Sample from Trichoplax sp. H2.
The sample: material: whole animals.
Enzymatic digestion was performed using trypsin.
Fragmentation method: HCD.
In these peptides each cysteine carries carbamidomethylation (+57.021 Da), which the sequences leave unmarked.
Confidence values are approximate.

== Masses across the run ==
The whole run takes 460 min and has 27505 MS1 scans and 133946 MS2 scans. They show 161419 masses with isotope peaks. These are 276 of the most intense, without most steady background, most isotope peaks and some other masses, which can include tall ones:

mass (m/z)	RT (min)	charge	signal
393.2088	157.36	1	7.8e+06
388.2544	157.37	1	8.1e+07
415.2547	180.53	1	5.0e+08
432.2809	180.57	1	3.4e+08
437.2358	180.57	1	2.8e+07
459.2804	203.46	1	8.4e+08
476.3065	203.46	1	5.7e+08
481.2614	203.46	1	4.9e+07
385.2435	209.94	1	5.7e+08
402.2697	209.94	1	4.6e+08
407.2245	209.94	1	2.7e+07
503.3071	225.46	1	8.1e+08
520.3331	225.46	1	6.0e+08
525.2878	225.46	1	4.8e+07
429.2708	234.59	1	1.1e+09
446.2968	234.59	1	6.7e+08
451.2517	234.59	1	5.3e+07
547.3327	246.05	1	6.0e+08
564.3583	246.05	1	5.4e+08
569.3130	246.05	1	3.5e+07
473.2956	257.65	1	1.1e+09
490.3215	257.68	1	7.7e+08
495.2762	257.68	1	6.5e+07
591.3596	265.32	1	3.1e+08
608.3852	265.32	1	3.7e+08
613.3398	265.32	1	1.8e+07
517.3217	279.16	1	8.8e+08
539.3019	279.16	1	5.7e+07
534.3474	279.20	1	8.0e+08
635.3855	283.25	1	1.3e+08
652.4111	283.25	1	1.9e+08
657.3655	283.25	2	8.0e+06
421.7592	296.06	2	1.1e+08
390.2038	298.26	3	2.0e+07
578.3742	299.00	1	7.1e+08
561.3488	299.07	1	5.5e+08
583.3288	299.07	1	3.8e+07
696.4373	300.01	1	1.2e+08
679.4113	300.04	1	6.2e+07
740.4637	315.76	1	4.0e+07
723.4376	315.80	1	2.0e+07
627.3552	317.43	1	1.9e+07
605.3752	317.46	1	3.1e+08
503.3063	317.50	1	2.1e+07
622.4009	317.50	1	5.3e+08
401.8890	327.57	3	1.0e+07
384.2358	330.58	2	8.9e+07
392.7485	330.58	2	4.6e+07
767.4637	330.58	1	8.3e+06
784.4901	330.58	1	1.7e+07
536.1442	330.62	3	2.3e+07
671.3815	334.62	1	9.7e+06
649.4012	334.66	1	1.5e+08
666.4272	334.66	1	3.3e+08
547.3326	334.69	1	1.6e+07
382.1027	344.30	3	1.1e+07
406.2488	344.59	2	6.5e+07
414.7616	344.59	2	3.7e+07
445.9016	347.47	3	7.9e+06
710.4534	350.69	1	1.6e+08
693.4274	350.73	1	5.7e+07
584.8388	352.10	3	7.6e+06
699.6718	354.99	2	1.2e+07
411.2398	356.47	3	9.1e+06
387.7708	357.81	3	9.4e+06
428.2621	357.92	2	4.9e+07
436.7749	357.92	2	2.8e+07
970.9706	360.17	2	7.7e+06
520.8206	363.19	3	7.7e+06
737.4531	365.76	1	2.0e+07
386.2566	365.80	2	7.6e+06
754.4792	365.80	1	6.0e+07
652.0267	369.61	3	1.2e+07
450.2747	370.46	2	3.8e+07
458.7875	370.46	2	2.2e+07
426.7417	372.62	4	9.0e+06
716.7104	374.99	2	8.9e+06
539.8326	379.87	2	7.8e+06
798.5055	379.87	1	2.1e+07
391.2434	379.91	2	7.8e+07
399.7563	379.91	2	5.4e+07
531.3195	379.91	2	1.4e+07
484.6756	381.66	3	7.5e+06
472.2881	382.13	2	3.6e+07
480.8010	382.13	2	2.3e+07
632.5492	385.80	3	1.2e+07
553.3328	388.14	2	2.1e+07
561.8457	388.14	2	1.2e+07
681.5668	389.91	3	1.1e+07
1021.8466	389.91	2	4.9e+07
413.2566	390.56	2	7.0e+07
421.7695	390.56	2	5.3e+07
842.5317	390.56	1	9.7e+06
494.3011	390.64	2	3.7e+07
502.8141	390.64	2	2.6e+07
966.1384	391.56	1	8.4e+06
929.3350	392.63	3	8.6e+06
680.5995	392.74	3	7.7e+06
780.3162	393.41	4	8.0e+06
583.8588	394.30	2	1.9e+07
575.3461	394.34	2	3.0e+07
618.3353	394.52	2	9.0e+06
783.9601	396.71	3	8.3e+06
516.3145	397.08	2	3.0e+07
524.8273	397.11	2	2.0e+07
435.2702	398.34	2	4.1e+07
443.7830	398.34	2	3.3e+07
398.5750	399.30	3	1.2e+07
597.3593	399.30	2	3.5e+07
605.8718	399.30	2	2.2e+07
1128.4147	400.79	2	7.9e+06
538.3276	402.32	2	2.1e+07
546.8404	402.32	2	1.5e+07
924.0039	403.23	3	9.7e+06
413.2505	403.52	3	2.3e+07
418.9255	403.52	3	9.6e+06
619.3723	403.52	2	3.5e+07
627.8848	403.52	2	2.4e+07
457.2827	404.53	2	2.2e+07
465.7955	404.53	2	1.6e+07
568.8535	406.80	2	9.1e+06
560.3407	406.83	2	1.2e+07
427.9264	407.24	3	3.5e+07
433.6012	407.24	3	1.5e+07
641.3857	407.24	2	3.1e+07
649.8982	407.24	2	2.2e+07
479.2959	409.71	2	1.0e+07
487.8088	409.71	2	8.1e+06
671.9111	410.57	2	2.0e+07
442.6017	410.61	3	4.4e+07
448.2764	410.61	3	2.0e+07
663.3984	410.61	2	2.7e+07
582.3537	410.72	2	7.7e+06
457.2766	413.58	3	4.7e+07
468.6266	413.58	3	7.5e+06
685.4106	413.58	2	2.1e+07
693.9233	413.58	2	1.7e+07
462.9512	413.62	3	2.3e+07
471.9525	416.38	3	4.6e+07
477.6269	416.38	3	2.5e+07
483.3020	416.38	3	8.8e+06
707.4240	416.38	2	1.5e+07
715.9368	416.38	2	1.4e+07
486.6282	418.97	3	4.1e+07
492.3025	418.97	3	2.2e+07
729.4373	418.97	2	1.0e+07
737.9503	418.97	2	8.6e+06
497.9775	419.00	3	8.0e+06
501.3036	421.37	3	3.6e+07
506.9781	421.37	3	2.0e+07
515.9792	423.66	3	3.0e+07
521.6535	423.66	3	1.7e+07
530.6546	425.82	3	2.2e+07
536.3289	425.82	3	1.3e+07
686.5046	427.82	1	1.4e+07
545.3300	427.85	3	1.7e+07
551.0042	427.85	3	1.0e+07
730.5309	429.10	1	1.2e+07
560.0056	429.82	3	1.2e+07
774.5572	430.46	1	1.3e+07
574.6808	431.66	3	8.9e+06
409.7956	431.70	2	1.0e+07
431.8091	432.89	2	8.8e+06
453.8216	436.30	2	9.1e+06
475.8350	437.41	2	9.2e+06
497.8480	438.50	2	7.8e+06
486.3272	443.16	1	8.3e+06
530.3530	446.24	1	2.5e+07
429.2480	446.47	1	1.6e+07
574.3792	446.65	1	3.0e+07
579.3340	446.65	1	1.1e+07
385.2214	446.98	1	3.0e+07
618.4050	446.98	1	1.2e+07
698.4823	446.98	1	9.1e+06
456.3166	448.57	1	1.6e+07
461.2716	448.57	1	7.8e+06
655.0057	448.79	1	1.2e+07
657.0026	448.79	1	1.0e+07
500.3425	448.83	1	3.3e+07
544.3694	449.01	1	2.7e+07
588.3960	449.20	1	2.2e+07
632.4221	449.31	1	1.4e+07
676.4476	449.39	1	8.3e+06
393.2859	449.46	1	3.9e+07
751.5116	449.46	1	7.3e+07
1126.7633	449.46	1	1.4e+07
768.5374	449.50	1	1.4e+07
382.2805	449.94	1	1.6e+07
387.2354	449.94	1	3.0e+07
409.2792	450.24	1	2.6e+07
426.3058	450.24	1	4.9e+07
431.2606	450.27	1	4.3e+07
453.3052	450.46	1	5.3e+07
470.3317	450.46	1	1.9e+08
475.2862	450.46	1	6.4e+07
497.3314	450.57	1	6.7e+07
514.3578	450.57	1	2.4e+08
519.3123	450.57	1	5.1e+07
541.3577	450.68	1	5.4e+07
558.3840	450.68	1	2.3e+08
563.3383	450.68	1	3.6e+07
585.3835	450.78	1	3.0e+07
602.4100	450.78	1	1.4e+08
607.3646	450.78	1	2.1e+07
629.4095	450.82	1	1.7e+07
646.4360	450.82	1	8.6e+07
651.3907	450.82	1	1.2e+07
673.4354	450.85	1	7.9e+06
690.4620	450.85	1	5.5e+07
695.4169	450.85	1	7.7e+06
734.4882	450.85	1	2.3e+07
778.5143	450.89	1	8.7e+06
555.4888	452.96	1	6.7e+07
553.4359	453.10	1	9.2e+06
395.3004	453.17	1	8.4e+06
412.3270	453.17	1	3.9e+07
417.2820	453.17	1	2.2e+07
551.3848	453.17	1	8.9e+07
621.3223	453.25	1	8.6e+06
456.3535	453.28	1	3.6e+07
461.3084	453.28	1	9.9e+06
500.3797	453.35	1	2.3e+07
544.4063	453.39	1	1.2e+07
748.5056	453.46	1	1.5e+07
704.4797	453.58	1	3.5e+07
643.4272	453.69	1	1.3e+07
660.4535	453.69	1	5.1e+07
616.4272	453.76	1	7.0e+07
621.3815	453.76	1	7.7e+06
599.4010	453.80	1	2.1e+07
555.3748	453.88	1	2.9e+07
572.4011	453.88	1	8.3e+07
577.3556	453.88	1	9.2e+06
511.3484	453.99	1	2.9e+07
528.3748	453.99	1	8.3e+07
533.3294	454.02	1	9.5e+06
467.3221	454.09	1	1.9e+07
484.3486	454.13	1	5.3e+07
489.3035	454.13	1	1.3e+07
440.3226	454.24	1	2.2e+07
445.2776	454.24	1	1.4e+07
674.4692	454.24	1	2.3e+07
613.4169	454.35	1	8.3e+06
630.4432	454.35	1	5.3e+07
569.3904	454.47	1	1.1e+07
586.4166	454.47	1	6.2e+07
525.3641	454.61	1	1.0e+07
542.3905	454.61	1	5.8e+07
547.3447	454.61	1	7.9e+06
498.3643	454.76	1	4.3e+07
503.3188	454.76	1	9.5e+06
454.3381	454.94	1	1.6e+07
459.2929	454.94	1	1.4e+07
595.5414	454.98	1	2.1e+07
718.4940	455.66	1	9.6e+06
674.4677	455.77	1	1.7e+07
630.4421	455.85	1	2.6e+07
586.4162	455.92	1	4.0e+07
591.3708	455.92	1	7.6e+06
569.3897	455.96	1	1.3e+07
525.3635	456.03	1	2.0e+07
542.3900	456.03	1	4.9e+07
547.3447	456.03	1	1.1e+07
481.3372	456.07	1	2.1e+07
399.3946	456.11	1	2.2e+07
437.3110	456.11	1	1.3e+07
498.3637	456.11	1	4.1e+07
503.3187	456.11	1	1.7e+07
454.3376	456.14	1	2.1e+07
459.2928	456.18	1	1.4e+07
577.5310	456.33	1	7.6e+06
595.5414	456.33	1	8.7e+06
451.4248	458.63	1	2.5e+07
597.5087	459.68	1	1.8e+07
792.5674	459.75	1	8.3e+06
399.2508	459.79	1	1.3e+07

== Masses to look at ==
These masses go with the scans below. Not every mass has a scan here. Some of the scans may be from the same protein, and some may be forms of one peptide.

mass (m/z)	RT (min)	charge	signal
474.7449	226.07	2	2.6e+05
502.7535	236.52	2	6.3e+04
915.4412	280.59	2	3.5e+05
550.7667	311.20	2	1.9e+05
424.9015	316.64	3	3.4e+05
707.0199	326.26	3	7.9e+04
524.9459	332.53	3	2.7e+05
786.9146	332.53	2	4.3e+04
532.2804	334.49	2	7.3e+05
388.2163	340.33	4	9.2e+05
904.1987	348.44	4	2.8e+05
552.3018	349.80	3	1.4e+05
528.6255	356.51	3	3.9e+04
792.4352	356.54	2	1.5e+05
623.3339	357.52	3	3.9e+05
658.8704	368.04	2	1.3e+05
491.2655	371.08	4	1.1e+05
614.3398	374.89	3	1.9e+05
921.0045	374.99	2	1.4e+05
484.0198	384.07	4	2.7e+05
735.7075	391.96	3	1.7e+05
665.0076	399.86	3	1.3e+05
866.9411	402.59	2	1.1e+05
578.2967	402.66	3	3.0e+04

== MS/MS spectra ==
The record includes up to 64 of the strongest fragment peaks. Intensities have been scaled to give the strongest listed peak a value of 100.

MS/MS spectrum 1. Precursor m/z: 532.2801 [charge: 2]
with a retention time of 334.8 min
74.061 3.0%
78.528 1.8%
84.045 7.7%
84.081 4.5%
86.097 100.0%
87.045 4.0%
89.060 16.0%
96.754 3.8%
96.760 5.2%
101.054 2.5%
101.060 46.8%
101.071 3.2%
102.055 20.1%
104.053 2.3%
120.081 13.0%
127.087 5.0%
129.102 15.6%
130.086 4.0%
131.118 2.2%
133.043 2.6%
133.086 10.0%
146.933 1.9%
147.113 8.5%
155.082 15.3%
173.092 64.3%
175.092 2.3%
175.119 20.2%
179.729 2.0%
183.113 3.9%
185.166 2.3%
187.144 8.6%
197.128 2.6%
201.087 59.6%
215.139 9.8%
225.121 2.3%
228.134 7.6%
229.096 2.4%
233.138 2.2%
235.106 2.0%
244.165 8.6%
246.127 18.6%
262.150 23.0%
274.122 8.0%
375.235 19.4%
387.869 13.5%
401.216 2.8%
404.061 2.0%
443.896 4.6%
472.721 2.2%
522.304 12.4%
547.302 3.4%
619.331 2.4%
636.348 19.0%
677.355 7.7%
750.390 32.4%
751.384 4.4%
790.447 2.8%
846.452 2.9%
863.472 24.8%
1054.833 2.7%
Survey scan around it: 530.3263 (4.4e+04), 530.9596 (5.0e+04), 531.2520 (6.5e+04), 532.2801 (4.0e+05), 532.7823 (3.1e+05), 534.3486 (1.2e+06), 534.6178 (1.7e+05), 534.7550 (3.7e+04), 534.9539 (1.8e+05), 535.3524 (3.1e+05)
Best hit: AELNNFLSR [99%]
From: 30S ribosomal protein S3, chloroplastic (TRIADDRAFT_38207, B3S7B3, Trichoplax adhaerens)
Ion assignments: 86.097 is immonium L/I; 173.092 is a2; 201.087 is b2; 750.390 is y6; 863.472 is y7; 262.150 is y2; 175.119 is y1; 102.055 is immonium E; 375.235 is y3; 636.348 is y5; 120.081 is immonium F; 522.304 is y4; 84.045 is immonium E-H2O; 228.134 is internal-LN; 846.452 is y7-NH3

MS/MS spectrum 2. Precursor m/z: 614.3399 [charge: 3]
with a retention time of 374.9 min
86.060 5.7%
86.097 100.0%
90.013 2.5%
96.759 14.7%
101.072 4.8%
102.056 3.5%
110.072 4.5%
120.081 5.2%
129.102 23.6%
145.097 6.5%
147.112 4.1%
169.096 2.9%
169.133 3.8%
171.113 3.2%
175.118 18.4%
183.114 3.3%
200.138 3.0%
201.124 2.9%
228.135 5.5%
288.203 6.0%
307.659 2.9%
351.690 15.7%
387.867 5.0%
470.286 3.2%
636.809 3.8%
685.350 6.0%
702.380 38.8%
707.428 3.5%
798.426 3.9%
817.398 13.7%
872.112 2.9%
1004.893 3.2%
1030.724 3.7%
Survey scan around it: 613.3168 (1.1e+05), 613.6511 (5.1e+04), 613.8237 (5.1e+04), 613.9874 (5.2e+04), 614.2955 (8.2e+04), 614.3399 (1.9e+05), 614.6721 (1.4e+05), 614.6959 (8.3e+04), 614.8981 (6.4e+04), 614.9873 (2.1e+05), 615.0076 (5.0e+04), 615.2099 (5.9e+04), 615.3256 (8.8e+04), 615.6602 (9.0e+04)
Best hit: [Acetyl]-SKVEQALILDPSTELR [90%]
From: MSP domain-containing protein (TRIADDRAFT_52486, B3RIQ2, Trichoplax adhaerens)
Ion assignments: 86.097 is immonium L/I; 702.380 is y6; 175.118 is y1; 351.690 is y6²⁺; 817.398 is y7; 288.203 is y2; 685.350 is b6; 101.072 is immonium Q; 798.426 is b7; 102.056 is a1; 307.659 is b5²⁺

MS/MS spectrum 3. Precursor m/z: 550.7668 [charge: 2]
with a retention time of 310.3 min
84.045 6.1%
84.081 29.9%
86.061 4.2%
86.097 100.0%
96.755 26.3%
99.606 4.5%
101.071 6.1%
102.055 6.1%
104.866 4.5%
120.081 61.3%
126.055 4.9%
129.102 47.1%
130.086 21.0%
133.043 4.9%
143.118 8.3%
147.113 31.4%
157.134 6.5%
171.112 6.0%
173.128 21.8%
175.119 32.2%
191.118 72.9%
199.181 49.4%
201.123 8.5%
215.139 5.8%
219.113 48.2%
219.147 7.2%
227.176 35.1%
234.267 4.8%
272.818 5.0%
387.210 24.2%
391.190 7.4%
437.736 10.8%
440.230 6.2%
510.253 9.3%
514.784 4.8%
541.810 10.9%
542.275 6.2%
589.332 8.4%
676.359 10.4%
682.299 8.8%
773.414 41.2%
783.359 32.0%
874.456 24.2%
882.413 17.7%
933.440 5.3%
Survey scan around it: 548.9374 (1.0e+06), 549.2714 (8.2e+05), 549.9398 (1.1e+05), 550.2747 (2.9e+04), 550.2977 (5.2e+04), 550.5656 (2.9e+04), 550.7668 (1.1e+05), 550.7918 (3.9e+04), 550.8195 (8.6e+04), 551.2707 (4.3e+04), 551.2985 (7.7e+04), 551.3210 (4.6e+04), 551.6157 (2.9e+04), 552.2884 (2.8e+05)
Best hit: AFVTGDFSEK [99%]
From: Cytochrome b5 heme-binding domain-containing protein (TRIADDRAFT_16260, B3S4F0, Trichoplax adhaerens)
Ion assignments: 191.118 is a2; 120.081 is immonium F; 219.113 is b2; 129.102 is y1-H2O; 783.359 is y7; 147.113 is y1; 84.081 is immonium K-NH3; 130.086 is y1-NH3; 882.413 is y8; 510.253 is y4; 682.299 is y6; 84.045 is immonium E-H2O; 102.055 is immonium E

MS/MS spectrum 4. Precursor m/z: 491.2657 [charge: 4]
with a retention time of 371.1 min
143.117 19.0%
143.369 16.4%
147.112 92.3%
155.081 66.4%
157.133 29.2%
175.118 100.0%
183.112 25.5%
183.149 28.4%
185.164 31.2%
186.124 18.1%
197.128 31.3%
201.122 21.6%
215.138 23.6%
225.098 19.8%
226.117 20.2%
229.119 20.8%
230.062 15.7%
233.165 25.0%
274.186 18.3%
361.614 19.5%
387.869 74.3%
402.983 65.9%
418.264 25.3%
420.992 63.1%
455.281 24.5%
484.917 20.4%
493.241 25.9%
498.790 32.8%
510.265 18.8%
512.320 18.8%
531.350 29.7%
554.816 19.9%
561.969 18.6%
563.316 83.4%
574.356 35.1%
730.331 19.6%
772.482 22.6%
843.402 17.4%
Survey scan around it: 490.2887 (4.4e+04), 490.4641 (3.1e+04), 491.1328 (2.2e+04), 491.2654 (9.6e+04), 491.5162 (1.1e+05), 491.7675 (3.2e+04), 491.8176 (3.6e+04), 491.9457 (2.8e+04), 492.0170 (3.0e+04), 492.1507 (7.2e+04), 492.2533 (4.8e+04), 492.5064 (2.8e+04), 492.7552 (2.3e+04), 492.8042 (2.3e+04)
Best hit: GPLNQGGNVESHVVGELKK [90%]
From: Peroxisomal membrane protein PEX14 (TRIADDRAFT_57725, B3S087, Trichoplax adhaerens)
Ion assignments: 147.112 is y1; 563.316 is y10²⁺; 155.081 is b2; 574.356 is y5; 498.790 is y9²⁺; 493.241 is b5-NH3; 455.281 is y8²⁺; 772.482 is y7; 510.265 is b5

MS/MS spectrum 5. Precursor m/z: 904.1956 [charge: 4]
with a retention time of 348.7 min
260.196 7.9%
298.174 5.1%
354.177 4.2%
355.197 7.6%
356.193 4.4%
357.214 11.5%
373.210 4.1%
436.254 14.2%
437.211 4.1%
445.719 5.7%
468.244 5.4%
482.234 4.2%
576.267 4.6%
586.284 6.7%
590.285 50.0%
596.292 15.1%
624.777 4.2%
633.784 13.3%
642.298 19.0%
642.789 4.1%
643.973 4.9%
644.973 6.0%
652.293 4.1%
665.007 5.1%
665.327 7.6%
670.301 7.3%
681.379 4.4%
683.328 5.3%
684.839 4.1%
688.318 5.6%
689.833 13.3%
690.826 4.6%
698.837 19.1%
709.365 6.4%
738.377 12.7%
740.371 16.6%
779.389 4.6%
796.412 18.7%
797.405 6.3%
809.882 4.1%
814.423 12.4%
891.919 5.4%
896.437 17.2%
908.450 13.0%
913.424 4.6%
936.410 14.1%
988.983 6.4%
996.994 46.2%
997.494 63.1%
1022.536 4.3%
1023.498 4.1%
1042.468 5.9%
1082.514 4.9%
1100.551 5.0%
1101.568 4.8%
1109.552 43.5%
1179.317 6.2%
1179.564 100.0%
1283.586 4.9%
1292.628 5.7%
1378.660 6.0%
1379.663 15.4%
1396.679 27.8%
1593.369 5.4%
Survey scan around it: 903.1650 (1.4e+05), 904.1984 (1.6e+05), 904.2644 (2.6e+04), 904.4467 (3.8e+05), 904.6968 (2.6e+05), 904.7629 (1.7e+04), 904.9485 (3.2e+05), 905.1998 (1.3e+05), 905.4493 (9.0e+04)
Best hit: EKVEDSPQQQNIPQPISTNTSIPADSAHEVEPK [90%]
From: MSP domain-containing protein (TRIADDRAFT_52486, B3RIQ2, Trichoplax adhaerens)
Ion assignments: 1179.564 is y11; 997.494 is y19²⁺ 13C; 590.285 is y11²⁺; 996.994 is y19²⁺; 1109.552 is y21²⁺; 1396.679 is b12; 698.837 is b12²⁺; 642.298 is b11²⁺; 896.437 is y8; 1379.663 is y13; 436.254 is internal-IPQP; 689.833 is b12-H2O²⁺; 633.784 is b11-NH3²⁺; 738.377 is y6; 357.214 is b3; 355.197 is y3-H2O; 670.301 is b6-H2O; 709.365 is internal-PQQQNI; 1378.660 is b12-H2O; 1292.628 is y12; 688.318 is b6; 468.244 is b4-H2O; 891.919 is y17²⁺; 665.007 is y19³⁺; 298.174 is internal-PIS; 1100.551 is y21-H2O²⁺; 1283.586 is b11; 1082.514 is y10; 576.267 is b10-H2O²⁺; 913.424 is b8; 356.193 is internal-QNI; 482.234 is internal-PQQQ; 354.177 is internal-PQQ; 437.211 is internal-AHEV; 373.210 is y3

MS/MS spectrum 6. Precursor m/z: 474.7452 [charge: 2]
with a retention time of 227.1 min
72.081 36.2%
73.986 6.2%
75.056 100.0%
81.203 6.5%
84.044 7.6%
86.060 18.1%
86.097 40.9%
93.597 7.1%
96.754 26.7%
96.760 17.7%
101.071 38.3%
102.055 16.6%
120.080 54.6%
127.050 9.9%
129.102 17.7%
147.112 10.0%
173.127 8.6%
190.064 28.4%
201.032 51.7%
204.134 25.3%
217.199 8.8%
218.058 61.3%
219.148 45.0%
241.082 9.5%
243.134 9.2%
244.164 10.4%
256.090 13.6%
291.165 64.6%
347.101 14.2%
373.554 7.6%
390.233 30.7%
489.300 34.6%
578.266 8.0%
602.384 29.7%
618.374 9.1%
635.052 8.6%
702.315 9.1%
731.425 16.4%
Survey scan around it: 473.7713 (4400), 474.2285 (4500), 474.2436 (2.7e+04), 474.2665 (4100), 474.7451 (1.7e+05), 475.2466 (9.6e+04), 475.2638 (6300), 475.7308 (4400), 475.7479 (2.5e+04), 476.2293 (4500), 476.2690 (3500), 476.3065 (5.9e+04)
Best hit: GCEIVVSGK [99%]
From: 30S ribosomal protein S3, chloroplastic (TRIADDRAFT_38207, B3S7B3, Trichoplax adhaerens)
Ion assignments: 291.165 is y3; 218.058 is b2; 86.097 is immonium L/I; 72.081 is immonium V; 489.300 is y5; 390.233 is y4; 602.384 is y6; 190.064 is a2; 204.134 is y2; 129.102 is y1-H2O; 102.055 is immonium E; 731.425 is y7; 347.101 is b3; 147.112 is y1; 243.134 is internal-EI; 84.044 is immonium E-H2O

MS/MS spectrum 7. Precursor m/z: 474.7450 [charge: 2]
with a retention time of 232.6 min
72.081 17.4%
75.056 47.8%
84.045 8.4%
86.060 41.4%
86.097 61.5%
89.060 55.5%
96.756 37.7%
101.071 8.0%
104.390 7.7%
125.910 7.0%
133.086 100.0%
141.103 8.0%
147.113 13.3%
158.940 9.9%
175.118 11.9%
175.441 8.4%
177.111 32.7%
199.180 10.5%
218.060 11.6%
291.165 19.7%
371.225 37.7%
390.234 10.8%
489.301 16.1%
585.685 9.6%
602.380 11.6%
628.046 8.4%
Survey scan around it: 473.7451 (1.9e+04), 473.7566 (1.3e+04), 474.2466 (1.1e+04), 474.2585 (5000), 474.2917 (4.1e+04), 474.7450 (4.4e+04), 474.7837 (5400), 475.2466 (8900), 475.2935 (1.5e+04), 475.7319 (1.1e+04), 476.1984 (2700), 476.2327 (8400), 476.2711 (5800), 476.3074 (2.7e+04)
The same precursor as scan 6, but 6 min later. Shared peaks include that scan's b2, y1, y3, y4, y5 and y6.
Best hit: GCEIVVSGK [99%]
From: 30S ribosomal protein S3, chloroplastic (TRIADDRAFT_38207, B3S7B3, Trichoplax adhaerens)
Ion assignments: 86.097 is immonium L/I; 291.165 is y3; 72.081 is immonium V; 489.301 is y5; 147.113 is y1; 602.380 is y6; 218.060 is b2; 390.234 is y4; 84.045 is immonium E-H2O

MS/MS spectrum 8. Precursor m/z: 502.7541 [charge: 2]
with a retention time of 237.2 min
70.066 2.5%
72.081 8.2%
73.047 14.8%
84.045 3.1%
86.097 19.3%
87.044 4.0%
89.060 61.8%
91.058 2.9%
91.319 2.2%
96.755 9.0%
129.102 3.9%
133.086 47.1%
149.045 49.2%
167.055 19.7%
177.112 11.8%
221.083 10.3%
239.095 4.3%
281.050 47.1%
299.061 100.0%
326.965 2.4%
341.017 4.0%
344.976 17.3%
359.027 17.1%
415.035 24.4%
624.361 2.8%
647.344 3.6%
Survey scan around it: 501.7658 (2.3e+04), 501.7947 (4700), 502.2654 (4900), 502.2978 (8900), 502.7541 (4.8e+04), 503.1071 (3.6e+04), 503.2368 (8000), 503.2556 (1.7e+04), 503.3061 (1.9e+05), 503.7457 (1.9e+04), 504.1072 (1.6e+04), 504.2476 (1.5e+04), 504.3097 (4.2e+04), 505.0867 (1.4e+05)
Best hit: KNDEIGNSK [55%]
From: Rotatin N-terminal domain-containing protein (TRIADDRAFT_52559, B3RJ39, Trichoplax adhaerens), if the peptide is right
Ion assignments: 86.097 is immonium L/I; 129.102 is y1-H2O; 647.344 is y6; 84.045 is immonium E-H2O

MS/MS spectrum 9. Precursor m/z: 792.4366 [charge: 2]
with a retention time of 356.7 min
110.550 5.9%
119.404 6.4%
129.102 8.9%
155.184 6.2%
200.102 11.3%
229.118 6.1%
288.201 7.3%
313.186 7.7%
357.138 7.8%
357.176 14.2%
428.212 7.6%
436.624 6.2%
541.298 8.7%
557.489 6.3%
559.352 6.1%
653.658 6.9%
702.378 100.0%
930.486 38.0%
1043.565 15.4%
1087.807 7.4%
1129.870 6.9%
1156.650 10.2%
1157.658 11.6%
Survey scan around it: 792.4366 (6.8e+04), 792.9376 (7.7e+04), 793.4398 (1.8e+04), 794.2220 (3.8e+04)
Relative to scan 2, the neutral mass is about 257.14 Da lighter. Shared peaks include scan 2's y2 and y6. Moved by the same mass: that scan's b6 to 428.212 (b4 here), b7 to 541.298 (b5 here).
Best hit: VEQALILDPSTELR [99%]
From: MSP domain-containing protein (TRIADDRAFT_52486, B3RIQ2, Trichoplax adhaerens)
Ion assignments: 702.378 is y6; 930.486 is y8; 1043.565 is y9; 357.176 is b3; 1157.658 is y10 13C; 200.102 is internal-QA; 1156.650 is y10; 541.298 is b5; 313.186 is internal-QAL; 428.212 is b4; 288.201 is y2; 229.118 is b2

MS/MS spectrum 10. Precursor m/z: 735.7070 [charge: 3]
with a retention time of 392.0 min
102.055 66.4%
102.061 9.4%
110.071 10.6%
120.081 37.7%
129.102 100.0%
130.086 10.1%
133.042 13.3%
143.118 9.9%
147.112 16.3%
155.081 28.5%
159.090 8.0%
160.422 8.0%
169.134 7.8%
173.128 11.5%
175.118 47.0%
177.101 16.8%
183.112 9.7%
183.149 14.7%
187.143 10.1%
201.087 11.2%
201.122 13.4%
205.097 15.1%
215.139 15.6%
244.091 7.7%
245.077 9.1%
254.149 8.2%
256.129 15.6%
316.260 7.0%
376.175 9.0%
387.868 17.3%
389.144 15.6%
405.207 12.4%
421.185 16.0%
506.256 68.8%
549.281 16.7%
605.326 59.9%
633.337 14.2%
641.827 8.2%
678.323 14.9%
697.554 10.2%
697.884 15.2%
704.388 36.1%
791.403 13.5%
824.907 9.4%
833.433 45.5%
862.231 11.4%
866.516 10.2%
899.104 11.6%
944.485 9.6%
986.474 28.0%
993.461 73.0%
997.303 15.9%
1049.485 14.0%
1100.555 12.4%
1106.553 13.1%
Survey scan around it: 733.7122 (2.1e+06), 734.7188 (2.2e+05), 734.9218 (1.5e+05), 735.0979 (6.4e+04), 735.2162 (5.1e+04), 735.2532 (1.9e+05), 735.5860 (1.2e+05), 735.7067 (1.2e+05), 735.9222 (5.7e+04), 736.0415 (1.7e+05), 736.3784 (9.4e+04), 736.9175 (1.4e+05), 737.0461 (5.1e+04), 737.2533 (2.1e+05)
Best hit: SKDILNEADILCEVVTTER [98%]
From: DAGKc domain-containing protein (TRIADDRAFT_51430, B3RJ69, Trichoplax adhaerens)
Ion assignments: 993.461 is y8; 506.256 is y4; 102.055 is immonium E; 605.326 is y5; 175.118 is y1; 833.433 is y7; 704.388 is y6; 986.474 is b9; 389.144 is internal-CEV; 678.323 is b12-NH3²⁺; 133.042 is immonium C(cam); 1106.553 is y9; 405.207 is y3

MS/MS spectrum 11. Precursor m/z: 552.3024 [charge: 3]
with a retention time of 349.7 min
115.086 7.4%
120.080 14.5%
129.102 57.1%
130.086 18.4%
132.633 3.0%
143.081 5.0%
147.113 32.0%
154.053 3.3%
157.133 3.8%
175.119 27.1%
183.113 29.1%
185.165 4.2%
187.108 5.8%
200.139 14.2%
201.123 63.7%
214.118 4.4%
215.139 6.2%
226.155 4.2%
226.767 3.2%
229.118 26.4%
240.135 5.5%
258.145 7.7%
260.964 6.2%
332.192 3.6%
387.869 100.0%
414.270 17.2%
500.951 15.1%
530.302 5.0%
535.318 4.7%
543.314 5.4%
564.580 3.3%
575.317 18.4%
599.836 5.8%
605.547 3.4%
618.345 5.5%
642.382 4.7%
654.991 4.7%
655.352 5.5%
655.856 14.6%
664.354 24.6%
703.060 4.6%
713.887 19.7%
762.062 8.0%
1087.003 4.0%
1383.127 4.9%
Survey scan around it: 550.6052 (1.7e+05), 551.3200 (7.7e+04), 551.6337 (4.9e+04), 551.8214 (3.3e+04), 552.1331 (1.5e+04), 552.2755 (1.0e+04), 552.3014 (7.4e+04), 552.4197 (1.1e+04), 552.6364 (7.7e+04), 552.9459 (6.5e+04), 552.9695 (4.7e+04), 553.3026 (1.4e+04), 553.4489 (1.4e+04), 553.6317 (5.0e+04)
Best hit: EVVEEDLAKVEPAVK [99%]
From: Dynein heavy chain, cytosolic (TRIADDRAFT_24890, B3RXD8, Trichoplax adhaerens)
Ion assignments: 201.123 is a2; 129.102 is y1-H2O; 147.113 is y1; 229.118 is b2; 664.354 is y12²⁺; 713.887 is y13²⁺; 130.086 is y1-NH3; 414.270 is y4; 599.836 is y11²⁺; 655.352 is y12-H2O²⁺; 543.314 is y5; 535.318 is y10²⁺; 642.382 is y6

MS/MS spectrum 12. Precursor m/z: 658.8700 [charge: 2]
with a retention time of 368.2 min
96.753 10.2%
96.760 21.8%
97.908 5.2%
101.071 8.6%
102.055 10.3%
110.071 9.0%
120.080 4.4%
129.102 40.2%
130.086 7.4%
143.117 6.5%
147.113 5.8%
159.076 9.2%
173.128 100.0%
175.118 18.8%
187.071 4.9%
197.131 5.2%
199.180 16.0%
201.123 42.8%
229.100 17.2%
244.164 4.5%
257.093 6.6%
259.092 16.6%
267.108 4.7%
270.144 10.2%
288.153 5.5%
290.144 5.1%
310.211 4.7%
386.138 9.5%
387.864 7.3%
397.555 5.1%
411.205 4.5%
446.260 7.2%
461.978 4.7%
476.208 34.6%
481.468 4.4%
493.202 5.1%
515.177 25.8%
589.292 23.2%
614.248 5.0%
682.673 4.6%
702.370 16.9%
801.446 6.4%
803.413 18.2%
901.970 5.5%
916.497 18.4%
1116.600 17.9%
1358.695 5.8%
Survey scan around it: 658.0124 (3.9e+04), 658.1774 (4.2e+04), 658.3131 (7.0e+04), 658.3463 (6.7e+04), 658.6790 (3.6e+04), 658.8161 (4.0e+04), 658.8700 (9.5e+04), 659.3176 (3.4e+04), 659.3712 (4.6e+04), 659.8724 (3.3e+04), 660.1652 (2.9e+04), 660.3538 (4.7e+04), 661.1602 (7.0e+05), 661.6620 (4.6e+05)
Best hit: TVSLLLEDGLEK [99%]
From: Dynein heavy chain, cytosolic (TRIADDRAFT_24890, B3RXD8, Trichoplax adhaerens)
Ion assignments: 173.128 is a2; 201.123 is b2; 129.102 is y1-H2O; 916.497 is y8; 803.413 is y7; 102.055 is immonium E; 270.144 is b3-H2O; 130.086 is y1-NH3; 446.260 is y4; 147.113 is y1; 288.153 is b3

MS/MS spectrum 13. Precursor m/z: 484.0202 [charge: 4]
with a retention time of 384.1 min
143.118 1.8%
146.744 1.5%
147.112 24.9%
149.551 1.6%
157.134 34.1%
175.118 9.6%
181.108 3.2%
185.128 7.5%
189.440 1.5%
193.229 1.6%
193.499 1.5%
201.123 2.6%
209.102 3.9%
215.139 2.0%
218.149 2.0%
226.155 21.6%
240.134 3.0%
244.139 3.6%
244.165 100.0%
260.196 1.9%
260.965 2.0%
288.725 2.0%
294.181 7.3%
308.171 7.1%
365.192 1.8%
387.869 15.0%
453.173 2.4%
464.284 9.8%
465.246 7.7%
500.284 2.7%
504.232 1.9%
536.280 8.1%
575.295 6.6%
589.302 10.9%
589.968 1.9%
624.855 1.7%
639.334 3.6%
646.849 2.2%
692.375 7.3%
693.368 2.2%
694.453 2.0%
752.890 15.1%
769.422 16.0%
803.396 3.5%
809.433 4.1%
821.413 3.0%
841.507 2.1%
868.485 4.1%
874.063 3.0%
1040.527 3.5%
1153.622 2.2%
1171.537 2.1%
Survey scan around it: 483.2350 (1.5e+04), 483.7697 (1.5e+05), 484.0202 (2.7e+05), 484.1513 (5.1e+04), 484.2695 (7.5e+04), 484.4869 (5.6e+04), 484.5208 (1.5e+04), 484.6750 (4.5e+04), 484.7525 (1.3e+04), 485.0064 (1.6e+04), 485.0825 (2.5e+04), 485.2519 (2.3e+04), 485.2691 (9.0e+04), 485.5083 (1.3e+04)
Best hit: ALERLEGVEGVAHVIDPK via the M+1 peak [85%]
From: Dynein heavy chain, cytosolic (TRIADDRAFT_24890, B3RXD8, Trichoplax adhaerens)
Ion assignments: 244.165 is y2; 157.134 is a2; 147.112 is y1; 226.155 is y2-H2O; 769.422 is b7; 465.246 is internal-HVID; 185.128 is b2; 308.171 is internal-VAH; 868.485 is b8; 209.102 is internal-AH; 181.108 is internal-AH-CO; 1153.622 is b11; 365.192 is internal-GVAH

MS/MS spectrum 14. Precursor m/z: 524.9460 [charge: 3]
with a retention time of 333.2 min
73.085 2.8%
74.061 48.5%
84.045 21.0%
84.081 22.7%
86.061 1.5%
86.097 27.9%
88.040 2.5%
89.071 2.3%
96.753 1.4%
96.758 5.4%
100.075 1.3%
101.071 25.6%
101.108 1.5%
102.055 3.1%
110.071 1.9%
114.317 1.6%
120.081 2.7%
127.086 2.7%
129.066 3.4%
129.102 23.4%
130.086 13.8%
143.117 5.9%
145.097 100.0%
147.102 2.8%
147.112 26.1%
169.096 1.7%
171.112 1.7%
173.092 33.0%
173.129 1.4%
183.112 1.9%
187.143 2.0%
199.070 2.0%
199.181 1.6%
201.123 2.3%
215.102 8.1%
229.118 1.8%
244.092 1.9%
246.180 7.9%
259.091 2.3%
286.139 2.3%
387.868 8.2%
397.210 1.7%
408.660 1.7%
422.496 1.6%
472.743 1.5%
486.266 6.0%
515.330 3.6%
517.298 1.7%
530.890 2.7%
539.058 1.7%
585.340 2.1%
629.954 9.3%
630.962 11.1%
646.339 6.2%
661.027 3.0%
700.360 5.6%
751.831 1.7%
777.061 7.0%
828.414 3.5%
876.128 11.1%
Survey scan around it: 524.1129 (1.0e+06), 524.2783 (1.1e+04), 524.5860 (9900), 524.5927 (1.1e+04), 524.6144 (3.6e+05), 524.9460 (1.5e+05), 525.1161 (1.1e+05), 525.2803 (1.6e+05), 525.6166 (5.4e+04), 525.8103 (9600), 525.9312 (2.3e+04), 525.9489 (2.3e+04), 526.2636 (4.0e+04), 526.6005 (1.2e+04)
Best hit: IRDTVDQVEELQK [99%]
From: Dynein heavy chain, cytosolic (TRIADDRAFT_24890, B3RXD8, Trichoplax adhaerens)
Ion assignments: 74.061 is y1²⁺; 86.097 is immonium L/I; 147.112 is y1; 101.071 is immonium Q; 129.102 is y1-H2O; 84.081 is immonium K-NH3; 84.045 is immonium E-H2O; 130.086 is y1-NH3; 646.339 is y5; 486.266 is b4; 700.360 is b6; 828.414 is b7; 102.055 is immonium E; 127.086 is b2-NH3²⁺; 88.040 is immonium D; 585.340 is b5; 517.298 is y4; 101.108 is immonium K

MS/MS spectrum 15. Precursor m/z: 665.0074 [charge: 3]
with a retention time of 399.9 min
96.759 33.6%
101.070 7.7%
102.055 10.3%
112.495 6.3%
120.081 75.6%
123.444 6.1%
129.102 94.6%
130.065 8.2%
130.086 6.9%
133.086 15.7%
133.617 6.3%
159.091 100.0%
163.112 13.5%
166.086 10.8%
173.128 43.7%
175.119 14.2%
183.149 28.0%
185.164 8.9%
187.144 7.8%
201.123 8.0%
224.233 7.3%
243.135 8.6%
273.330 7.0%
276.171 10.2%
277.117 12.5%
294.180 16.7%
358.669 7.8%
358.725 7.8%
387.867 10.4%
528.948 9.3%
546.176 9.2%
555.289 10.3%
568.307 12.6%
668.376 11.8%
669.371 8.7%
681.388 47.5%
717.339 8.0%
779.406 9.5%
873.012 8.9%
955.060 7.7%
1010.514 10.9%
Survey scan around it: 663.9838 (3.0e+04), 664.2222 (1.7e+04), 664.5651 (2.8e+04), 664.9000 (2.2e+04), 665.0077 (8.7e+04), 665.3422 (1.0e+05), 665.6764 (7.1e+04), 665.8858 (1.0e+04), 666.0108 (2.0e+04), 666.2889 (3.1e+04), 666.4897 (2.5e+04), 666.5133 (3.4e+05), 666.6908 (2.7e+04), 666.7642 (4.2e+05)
Best hit: KPEVNIVDDWEINFKF [90%]
From: Neutral alpha-glucosidase AB (TRIADDRAFT_37096, B3RJS4, Trichoplax adhaerens)
Ion assignments: 159.091 is immonium W; 120.081 is immonium F; 681.388 is b6; 294.180 is y2; 568.307 is b5; 668.376 is y5; 1010.514 is b9; 166.086 is y1; 555.289 is y4; 102.055 is immonium E; 276.171 is y2-H2O; 779.406 is y6-H2O; 243.135 is internal-EI

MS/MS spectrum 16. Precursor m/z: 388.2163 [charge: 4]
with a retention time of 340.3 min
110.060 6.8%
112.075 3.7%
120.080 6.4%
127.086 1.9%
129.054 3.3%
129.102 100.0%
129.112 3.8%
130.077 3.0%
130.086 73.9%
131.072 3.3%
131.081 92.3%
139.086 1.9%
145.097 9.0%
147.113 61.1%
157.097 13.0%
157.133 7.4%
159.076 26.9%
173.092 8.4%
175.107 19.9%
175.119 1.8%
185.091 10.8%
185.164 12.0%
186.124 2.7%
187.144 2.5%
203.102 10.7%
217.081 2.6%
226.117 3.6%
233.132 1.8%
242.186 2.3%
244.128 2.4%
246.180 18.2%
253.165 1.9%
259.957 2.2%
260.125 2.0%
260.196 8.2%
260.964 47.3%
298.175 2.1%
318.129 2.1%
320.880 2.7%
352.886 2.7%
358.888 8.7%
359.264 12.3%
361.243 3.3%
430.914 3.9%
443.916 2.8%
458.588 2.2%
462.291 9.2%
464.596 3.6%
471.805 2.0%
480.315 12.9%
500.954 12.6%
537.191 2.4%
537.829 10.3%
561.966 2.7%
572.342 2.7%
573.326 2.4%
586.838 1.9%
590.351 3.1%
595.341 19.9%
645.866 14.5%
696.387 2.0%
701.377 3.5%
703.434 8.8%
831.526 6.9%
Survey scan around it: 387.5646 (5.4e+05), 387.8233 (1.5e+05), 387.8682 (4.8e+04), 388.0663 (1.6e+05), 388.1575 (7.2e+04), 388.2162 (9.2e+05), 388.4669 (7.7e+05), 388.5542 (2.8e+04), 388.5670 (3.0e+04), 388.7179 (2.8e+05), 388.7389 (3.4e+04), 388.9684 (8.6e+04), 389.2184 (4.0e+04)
Best hit: SATTDDKKLQTTLK [99%]
From: Transcription factor BTF3 (TRIADDRAFT_64133, B3S3N5, Trichoplax adhaerens)
Ion assignments: 129.102 is y1-H2O; 131.081 is a2; 130.086 is y1-NH3; 147.113 is y1; 159.076 is b2; 595.341 is y10²⁺; 175.107 is internal-TT-CO; 645.866 is y11²⁺; 480.315 is y8²⁺; 185.091 is internal-TT-H2O; 203.102 is internal-TT; 537.829 is y9²⁺; 462.291 is y4; 145.097 is internal-AT-CO; 703.434 is y6; 358.888 is y9³⁺; 173.092 is internal-AT; 260.196 is y2; 831.526 is y7; 430.914 is y11³⁺; 464.596 is y12³⁺; 361.243 is y3; 590.351 is y5; 572.342 is y5-H2O; 217.081 is internal-TD; 573.326 is y5-NH3; 244.128 is internal-DK; 242.186 is y2-H2O; 318.129 is internal-TTD; 260.125 is b3; 696.387 is y12²⁺; 471.805 is y8-NH3²⁺

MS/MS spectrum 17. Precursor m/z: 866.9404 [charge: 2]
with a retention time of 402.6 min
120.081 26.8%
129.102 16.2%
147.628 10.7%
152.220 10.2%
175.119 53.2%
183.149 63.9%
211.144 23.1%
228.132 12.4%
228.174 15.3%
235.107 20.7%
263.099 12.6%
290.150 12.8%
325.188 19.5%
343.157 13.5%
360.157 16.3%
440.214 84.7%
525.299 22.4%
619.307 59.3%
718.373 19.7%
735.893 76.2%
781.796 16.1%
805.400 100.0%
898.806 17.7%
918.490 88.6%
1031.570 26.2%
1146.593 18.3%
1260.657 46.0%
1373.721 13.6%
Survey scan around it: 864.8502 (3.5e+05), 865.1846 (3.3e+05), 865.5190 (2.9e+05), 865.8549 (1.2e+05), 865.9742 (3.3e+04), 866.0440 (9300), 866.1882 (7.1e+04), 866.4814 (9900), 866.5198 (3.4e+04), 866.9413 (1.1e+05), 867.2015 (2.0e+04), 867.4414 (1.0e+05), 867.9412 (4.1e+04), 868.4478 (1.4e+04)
Best hit: DFPLNDLLSVSELDR [99%]
From: Dynein heavy chain, cytosolic (TRIADDRAFT_24890, B3RXD8, Trichoplax adhaerens)
Ion assignments: 805.400 is y7; 918.490 is y8; 440.214 is internal-PLND; 735.893 is y13²⁺; 183.149 is internal-PL-CO; 619.307 is y5; 175.119 is y1; 1260.657 is y11; 120.081 is immonium F; 1031.570 is y9; 211.144 is internal-PL; 235.107 is a2; 718.373 is y6; 325.188 is internal-PLN; 1146.593 is y10; 360.157 is b3; 1373.721 is y12; 290.150 is y2; 263.099 is b2; 228.132 is internal-LN

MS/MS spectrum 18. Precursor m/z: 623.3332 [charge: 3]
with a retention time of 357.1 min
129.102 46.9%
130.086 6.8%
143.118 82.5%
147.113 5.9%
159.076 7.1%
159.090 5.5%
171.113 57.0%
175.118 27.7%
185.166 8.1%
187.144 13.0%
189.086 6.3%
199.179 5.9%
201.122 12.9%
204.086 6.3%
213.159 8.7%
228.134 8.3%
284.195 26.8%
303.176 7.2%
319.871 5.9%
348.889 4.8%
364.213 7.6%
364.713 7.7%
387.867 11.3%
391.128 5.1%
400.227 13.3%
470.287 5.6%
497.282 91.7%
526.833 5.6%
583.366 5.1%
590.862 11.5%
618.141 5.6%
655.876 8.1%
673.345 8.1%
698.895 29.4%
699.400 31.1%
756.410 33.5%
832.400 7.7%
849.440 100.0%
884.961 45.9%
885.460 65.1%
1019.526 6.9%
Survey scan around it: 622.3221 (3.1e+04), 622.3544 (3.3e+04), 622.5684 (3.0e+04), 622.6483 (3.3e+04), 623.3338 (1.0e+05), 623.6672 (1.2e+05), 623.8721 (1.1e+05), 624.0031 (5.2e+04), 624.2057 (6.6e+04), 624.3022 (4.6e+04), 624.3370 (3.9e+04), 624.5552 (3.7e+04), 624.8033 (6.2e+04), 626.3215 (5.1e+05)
Best hit: VAGEDSEQILVPEGIRR [99%]
From: Dynein heavy chain, cytosolic (TRIADDRAFT_24890, B3RXD8, Trichoplax adhaerens)
Ion assignments: 849.440 is y15²⁺; 143.118 is a2; 885.460 is y16²⁺ 13C; 171.113 is b2; 884.961 is y16²⁺; 756.410 is y13²⁺; 699.400 is y12²⁺ 13C; 698.895 is y12²⁺; 175.118 is y1; 590.862 is y10²⁺; 213.159 is internal-LV; 228.134 is b3; 185.166 is internal-LV-CO; 364.213 is y6²⁺; 526.833 is y9²⁺; 470.287 is y8²⁺

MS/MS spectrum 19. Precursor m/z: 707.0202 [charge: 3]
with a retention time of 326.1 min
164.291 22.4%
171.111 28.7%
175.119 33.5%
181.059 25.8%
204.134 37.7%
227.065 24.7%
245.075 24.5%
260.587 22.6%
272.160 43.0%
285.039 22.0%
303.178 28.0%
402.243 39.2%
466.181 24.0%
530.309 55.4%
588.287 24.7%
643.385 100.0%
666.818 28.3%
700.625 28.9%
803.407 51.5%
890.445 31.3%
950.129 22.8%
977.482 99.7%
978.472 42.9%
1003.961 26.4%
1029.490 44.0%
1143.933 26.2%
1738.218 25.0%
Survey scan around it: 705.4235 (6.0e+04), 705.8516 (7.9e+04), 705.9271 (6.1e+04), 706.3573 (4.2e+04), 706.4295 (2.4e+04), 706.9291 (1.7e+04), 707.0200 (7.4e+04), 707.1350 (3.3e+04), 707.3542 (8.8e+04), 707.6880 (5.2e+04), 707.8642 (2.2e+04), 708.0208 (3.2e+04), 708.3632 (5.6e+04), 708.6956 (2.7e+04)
Best hit: IGTGAQDKEEISSCIQVQR [99%]
From: Dynein heavy chain, cytosolic (TRIADDRAFT_24890, B3RXD8, Trichoplax adhaerens)
Ion assignments: 643.385 is y5; 977.482 is y8; 530.309 is y4; 803.407 is y6; 1029.490 is b10; 272.160 is b3; 402.243 is y3; 175.119 is y1; 890.445 is y7; 171.111 is b2; 303.178 is y2

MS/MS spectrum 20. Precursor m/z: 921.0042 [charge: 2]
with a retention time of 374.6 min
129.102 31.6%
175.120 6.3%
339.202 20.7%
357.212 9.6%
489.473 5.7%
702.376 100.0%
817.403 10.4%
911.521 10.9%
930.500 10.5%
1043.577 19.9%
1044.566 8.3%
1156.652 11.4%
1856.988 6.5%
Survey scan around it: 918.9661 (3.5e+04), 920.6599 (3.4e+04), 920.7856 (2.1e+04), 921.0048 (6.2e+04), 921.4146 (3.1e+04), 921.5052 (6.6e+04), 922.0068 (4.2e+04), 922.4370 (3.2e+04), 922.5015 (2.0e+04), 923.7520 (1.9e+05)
Same neutral mass as scan 2, in a different charge state and at about the same time. Shared peaks include scan 2's y1, y6 and y7.
Best hit: [Acetyl]-SKVEQALILDPSTELR [90%]
From: MSP domain-containing protein (TRIADDRAFT_52486, B3RIQ2, Trichoplax adhaerens)
Ion assignments: 702.376 is y6; 339.202 is b3-H2O; 1043.577 is y9; 1156.652 is y10; 911.521 is b8; 930.500 is y8; 817.403 is y7; 357.212 is b3; 175.120 is y1

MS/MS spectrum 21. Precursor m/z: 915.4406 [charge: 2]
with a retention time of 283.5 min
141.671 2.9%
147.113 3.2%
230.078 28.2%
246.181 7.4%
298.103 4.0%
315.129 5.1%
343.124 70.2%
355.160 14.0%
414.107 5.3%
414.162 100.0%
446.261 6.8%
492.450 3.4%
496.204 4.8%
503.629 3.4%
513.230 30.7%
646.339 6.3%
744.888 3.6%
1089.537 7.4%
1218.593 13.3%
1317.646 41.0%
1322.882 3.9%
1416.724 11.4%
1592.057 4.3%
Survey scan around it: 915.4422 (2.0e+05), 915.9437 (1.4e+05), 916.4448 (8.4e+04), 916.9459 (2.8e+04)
Best hit: no confident match

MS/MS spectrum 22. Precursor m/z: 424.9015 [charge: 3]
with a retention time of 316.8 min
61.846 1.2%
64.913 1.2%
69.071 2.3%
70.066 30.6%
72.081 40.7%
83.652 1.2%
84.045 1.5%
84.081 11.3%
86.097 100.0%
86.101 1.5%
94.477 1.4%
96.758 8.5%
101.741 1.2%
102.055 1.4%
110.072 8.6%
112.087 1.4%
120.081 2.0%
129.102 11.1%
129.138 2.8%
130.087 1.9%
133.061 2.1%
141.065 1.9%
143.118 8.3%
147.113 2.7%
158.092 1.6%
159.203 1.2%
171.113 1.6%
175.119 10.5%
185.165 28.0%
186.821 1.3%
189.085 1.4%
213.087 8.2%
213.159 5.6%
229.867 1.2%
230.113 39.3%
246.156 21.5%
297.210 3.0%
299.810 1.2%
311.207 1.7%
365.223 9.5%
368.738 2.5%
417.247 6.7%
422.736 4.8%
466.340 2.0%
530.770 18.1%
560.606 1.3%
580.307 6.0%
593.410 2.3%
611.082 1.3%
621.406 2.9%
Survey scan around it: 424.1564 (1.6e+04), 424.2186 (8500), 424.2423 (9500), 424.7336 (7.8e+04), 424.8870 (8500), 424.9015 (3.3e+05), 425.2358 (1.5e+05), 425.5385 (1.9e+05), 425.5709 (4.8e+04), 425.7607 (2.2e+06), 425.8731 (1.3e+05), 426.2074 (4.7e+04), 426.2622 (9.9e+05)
Best hit: IVSEDRVVEAR [80%]
From: Dynein heavy chain, cytosolic (TRIADDRAFT_24890, B3RXD8, Trichoplax adhaerens), if the peptide is right
Ion assignments: 86.097 is immonium L/I; 72.081 is immonium V; 185.165 is a2; 246.156 is y2; 530.770 is y9²⁺; 175.119 is y1; 365.223 is y6²⁺; 580.307 is y10²⁺; 213.159 is b2; 422.736 is y7²⁺; 158.092 is y1-NH3; 84.045 is immonium E-H2O; 102.055 is immonium E; 112.087 is immonium R-NH3

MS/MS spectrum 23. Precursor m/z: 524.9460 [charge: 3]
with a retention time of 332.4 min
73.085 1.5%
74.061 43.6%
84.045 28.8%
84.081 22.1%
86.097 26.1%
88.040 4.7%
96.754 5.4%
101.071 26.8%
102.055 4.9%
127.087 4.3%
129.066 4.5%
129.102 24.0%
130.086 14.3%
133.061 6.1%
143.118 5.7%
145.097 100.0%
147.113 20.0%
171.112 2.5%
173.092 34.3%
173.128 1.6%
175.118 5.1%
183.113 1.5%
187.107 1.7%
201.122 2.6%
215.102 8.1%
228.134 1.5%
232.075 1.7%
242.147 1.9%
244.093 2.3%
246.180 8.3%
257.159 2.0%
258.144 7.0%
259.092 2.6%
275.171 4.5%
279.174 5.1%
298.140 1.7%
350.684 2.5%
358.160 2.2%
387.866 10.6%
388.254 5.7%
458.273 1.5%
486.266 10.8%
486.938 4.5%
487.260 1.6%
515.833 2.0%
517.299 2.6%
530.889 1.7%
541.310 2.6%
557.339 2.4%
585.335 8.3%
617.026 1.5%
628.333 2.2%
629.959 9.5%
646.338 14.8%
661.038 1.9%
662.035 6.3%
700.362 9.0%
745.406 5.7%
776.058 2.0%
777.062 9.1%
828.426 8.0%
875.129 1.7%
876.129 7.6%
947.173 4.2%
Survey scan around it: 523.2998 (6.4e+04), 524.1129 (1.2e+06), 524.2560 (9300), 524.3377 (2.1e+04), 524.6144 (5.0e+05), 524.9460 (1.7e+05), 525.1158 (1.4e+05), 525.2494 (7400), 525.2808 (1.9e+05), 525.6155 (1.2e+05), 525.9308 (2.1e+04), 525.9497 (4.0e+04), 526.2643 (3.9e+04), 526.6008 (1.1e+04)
Same precursor as scan 14. Shared peaks include scan 14's b4, b5, b6, b7, y1, y1²⁺, y4 and y5.
Best hit: IRDTVDQVEELQK [99%]
From: Dynein heavy chain, cytosolic (TRIADDRAFT_24890, B3RXD8, Trichoplax adhaerens)
Ion assignments: 74.061 is y1²⁺; 84.045 is immonium E-H2O; 101.071 is immonium Q; 86.097 is immonium L/I; 129.102 is y1-H2O; 84.081 is immonium K-NH3; 147.113 is y1; 646.338 is y5; 130.086 is y1-NH3; 486.266 is b4; 700.362 is b6; 585.335 is b5; 828.426 is b7; 258.144 is y2-NH3; 388.254 is y3; 745.406 is y6; 102.055 is immonium E; 88.040 is immonium D; 275.171 is y2; 127.087 is b2-NH3²⁺; 517.299 is y4; 350.684 is b6²⁺; 557.339 is a5; 628.333 is y5-H2O; 358.160 is internal-VEE; 257.159 is y2-H2O; 458.273 is a4

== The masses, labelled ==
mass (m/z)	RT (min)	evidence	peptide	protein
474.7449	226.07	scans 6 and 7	GCEIVVSGK	30S ribosomal protein S3, chloroplastic (B3S7B3)
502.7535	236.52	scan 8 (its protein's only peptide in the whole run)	KNDEIGNSK (uncertain)	Rotatin N-terminal domain-containing protein (B3RJ39), if the peptide is right (rests on one peptide)
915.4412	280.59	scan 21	unknown	-
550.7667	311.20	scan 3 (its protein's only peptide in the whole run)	AFVTGDFSEK	Cytochrome b5 heme-binding domain-containing protein (B3S4F0) (rests on one peptide)
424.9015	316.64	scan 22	IVSEDRVVEAR (uncertain)	Dynein heavy chain, cytosolic (B3RXD8), if the peptide is right
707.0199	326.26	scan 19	IGTGAQDKEEISSCIQVQR	Dynein heavy chain, cytosolic (B3RXD8)
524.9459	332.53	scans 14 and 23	IRDTVDQVEELQK	Dynein heavy chain, cytosolic (B3RXD8)
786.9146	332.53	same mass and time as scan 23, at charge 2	IRDTVDQVEELQK	Dynein heavy chain, cytosolic (B3RXD8)
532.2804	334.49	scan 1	AELNNFLSR	30S ribosomal protein S3, chloroplastic (B3S7B3)
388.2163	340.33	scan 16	SATTDDKKLQTTLK	Transcription factor BTF3 (B3S3N5)
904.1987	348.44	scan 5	EKVEDSPQQQNIPQPISTNTSIPADSAHEVEPK	MSP domain-containing protein (B3RIQ2)
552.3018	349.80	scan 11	EVVEEDLAKVEPAVK	Dynein heavy chain, cytosolic (B3RXD8)
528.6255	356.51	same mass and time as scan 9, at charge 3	VEQALILDPSTELR	MSP domain-containing protein (B3RIQ2)
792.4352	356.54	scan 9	VEQALILDPSTELR	MSP domain-containing protein (B3RIQ2)
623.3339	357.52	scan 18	VAGEDSEQILVPEGIRR	Dynein heavy chain, cytosolic (B3RXD8)
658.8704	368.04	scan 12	TVSLLLEDGLEK	Dynein heavy chain, cytosolic (B3RXD8)
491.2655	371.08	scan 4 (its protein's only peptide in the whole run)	GPLNQGGNVESHVVGELKK	Peroxisomal membrane protein PEX14 (B3S087) (rests on one peptide)
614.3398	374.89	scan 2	[Acetyl]-SKVEQALILDPSTELR	MSP domain-containing protein (B3RIQ2)
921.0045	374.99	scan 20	[Acetyl]-SKVEQALILDPSTELR	MSP domain-containing protein (B3RIQ2)
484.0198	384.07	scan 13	ALERLEGVEGVAHVIDPK via the M+1 peak	Dynein heavy chain, cytosolic (B3RXD8)
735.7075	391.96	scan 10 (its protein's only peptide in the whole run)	SKDILNEADILCEVVTTER	DAGKc domain-containing protein (B3RJ69) (rests on one peptide)
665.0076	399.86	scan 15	KPEVNIVDDWEINFKF	Neutral alpha-glucosidase AB (B3RJS4)
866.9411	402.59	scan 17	DFPLNDLLSVSELDR	Dynein heavy chain, cytosolic (B3RXD8)
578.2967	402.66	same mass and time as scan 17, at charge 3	DFPLNDLLSVSELDR	Dynein heavy chain, cytosolic (B3RXD8)

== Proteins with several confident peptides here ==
- Scans 1, 6 and 7: 2 peptides of 30S ribosomal protein S3, chloroplastic (TRIADDRAFT_38207, B3S7B3, Trichoplax adhaerens). These scans cover residues 20-28 and 134-142 of its 228 residues.
- Scans 2, 5, 9 and 20: 3 peptides of MSP domain-containing protein (TRIADDRAFT_52486, B3RIQ2, Trichoplax adhaerens). These scans cover residues 2-17 and 147-179 of its 200 residues.
- Scans 11, 12, 13, 14, 17, 18, 19 and 23: 7 peptides of Dynein heavy chain, cytosolic (TRIADDRAFT_24890, B3RXD8, Trichoplax adhaerens). These scans cover residues 37-48, 351-365, 2246-2263, 2402-2420, 3210-3222, 3278-3292 and 4292-4308 of its 4654 residues. Scan 22 may belong here too.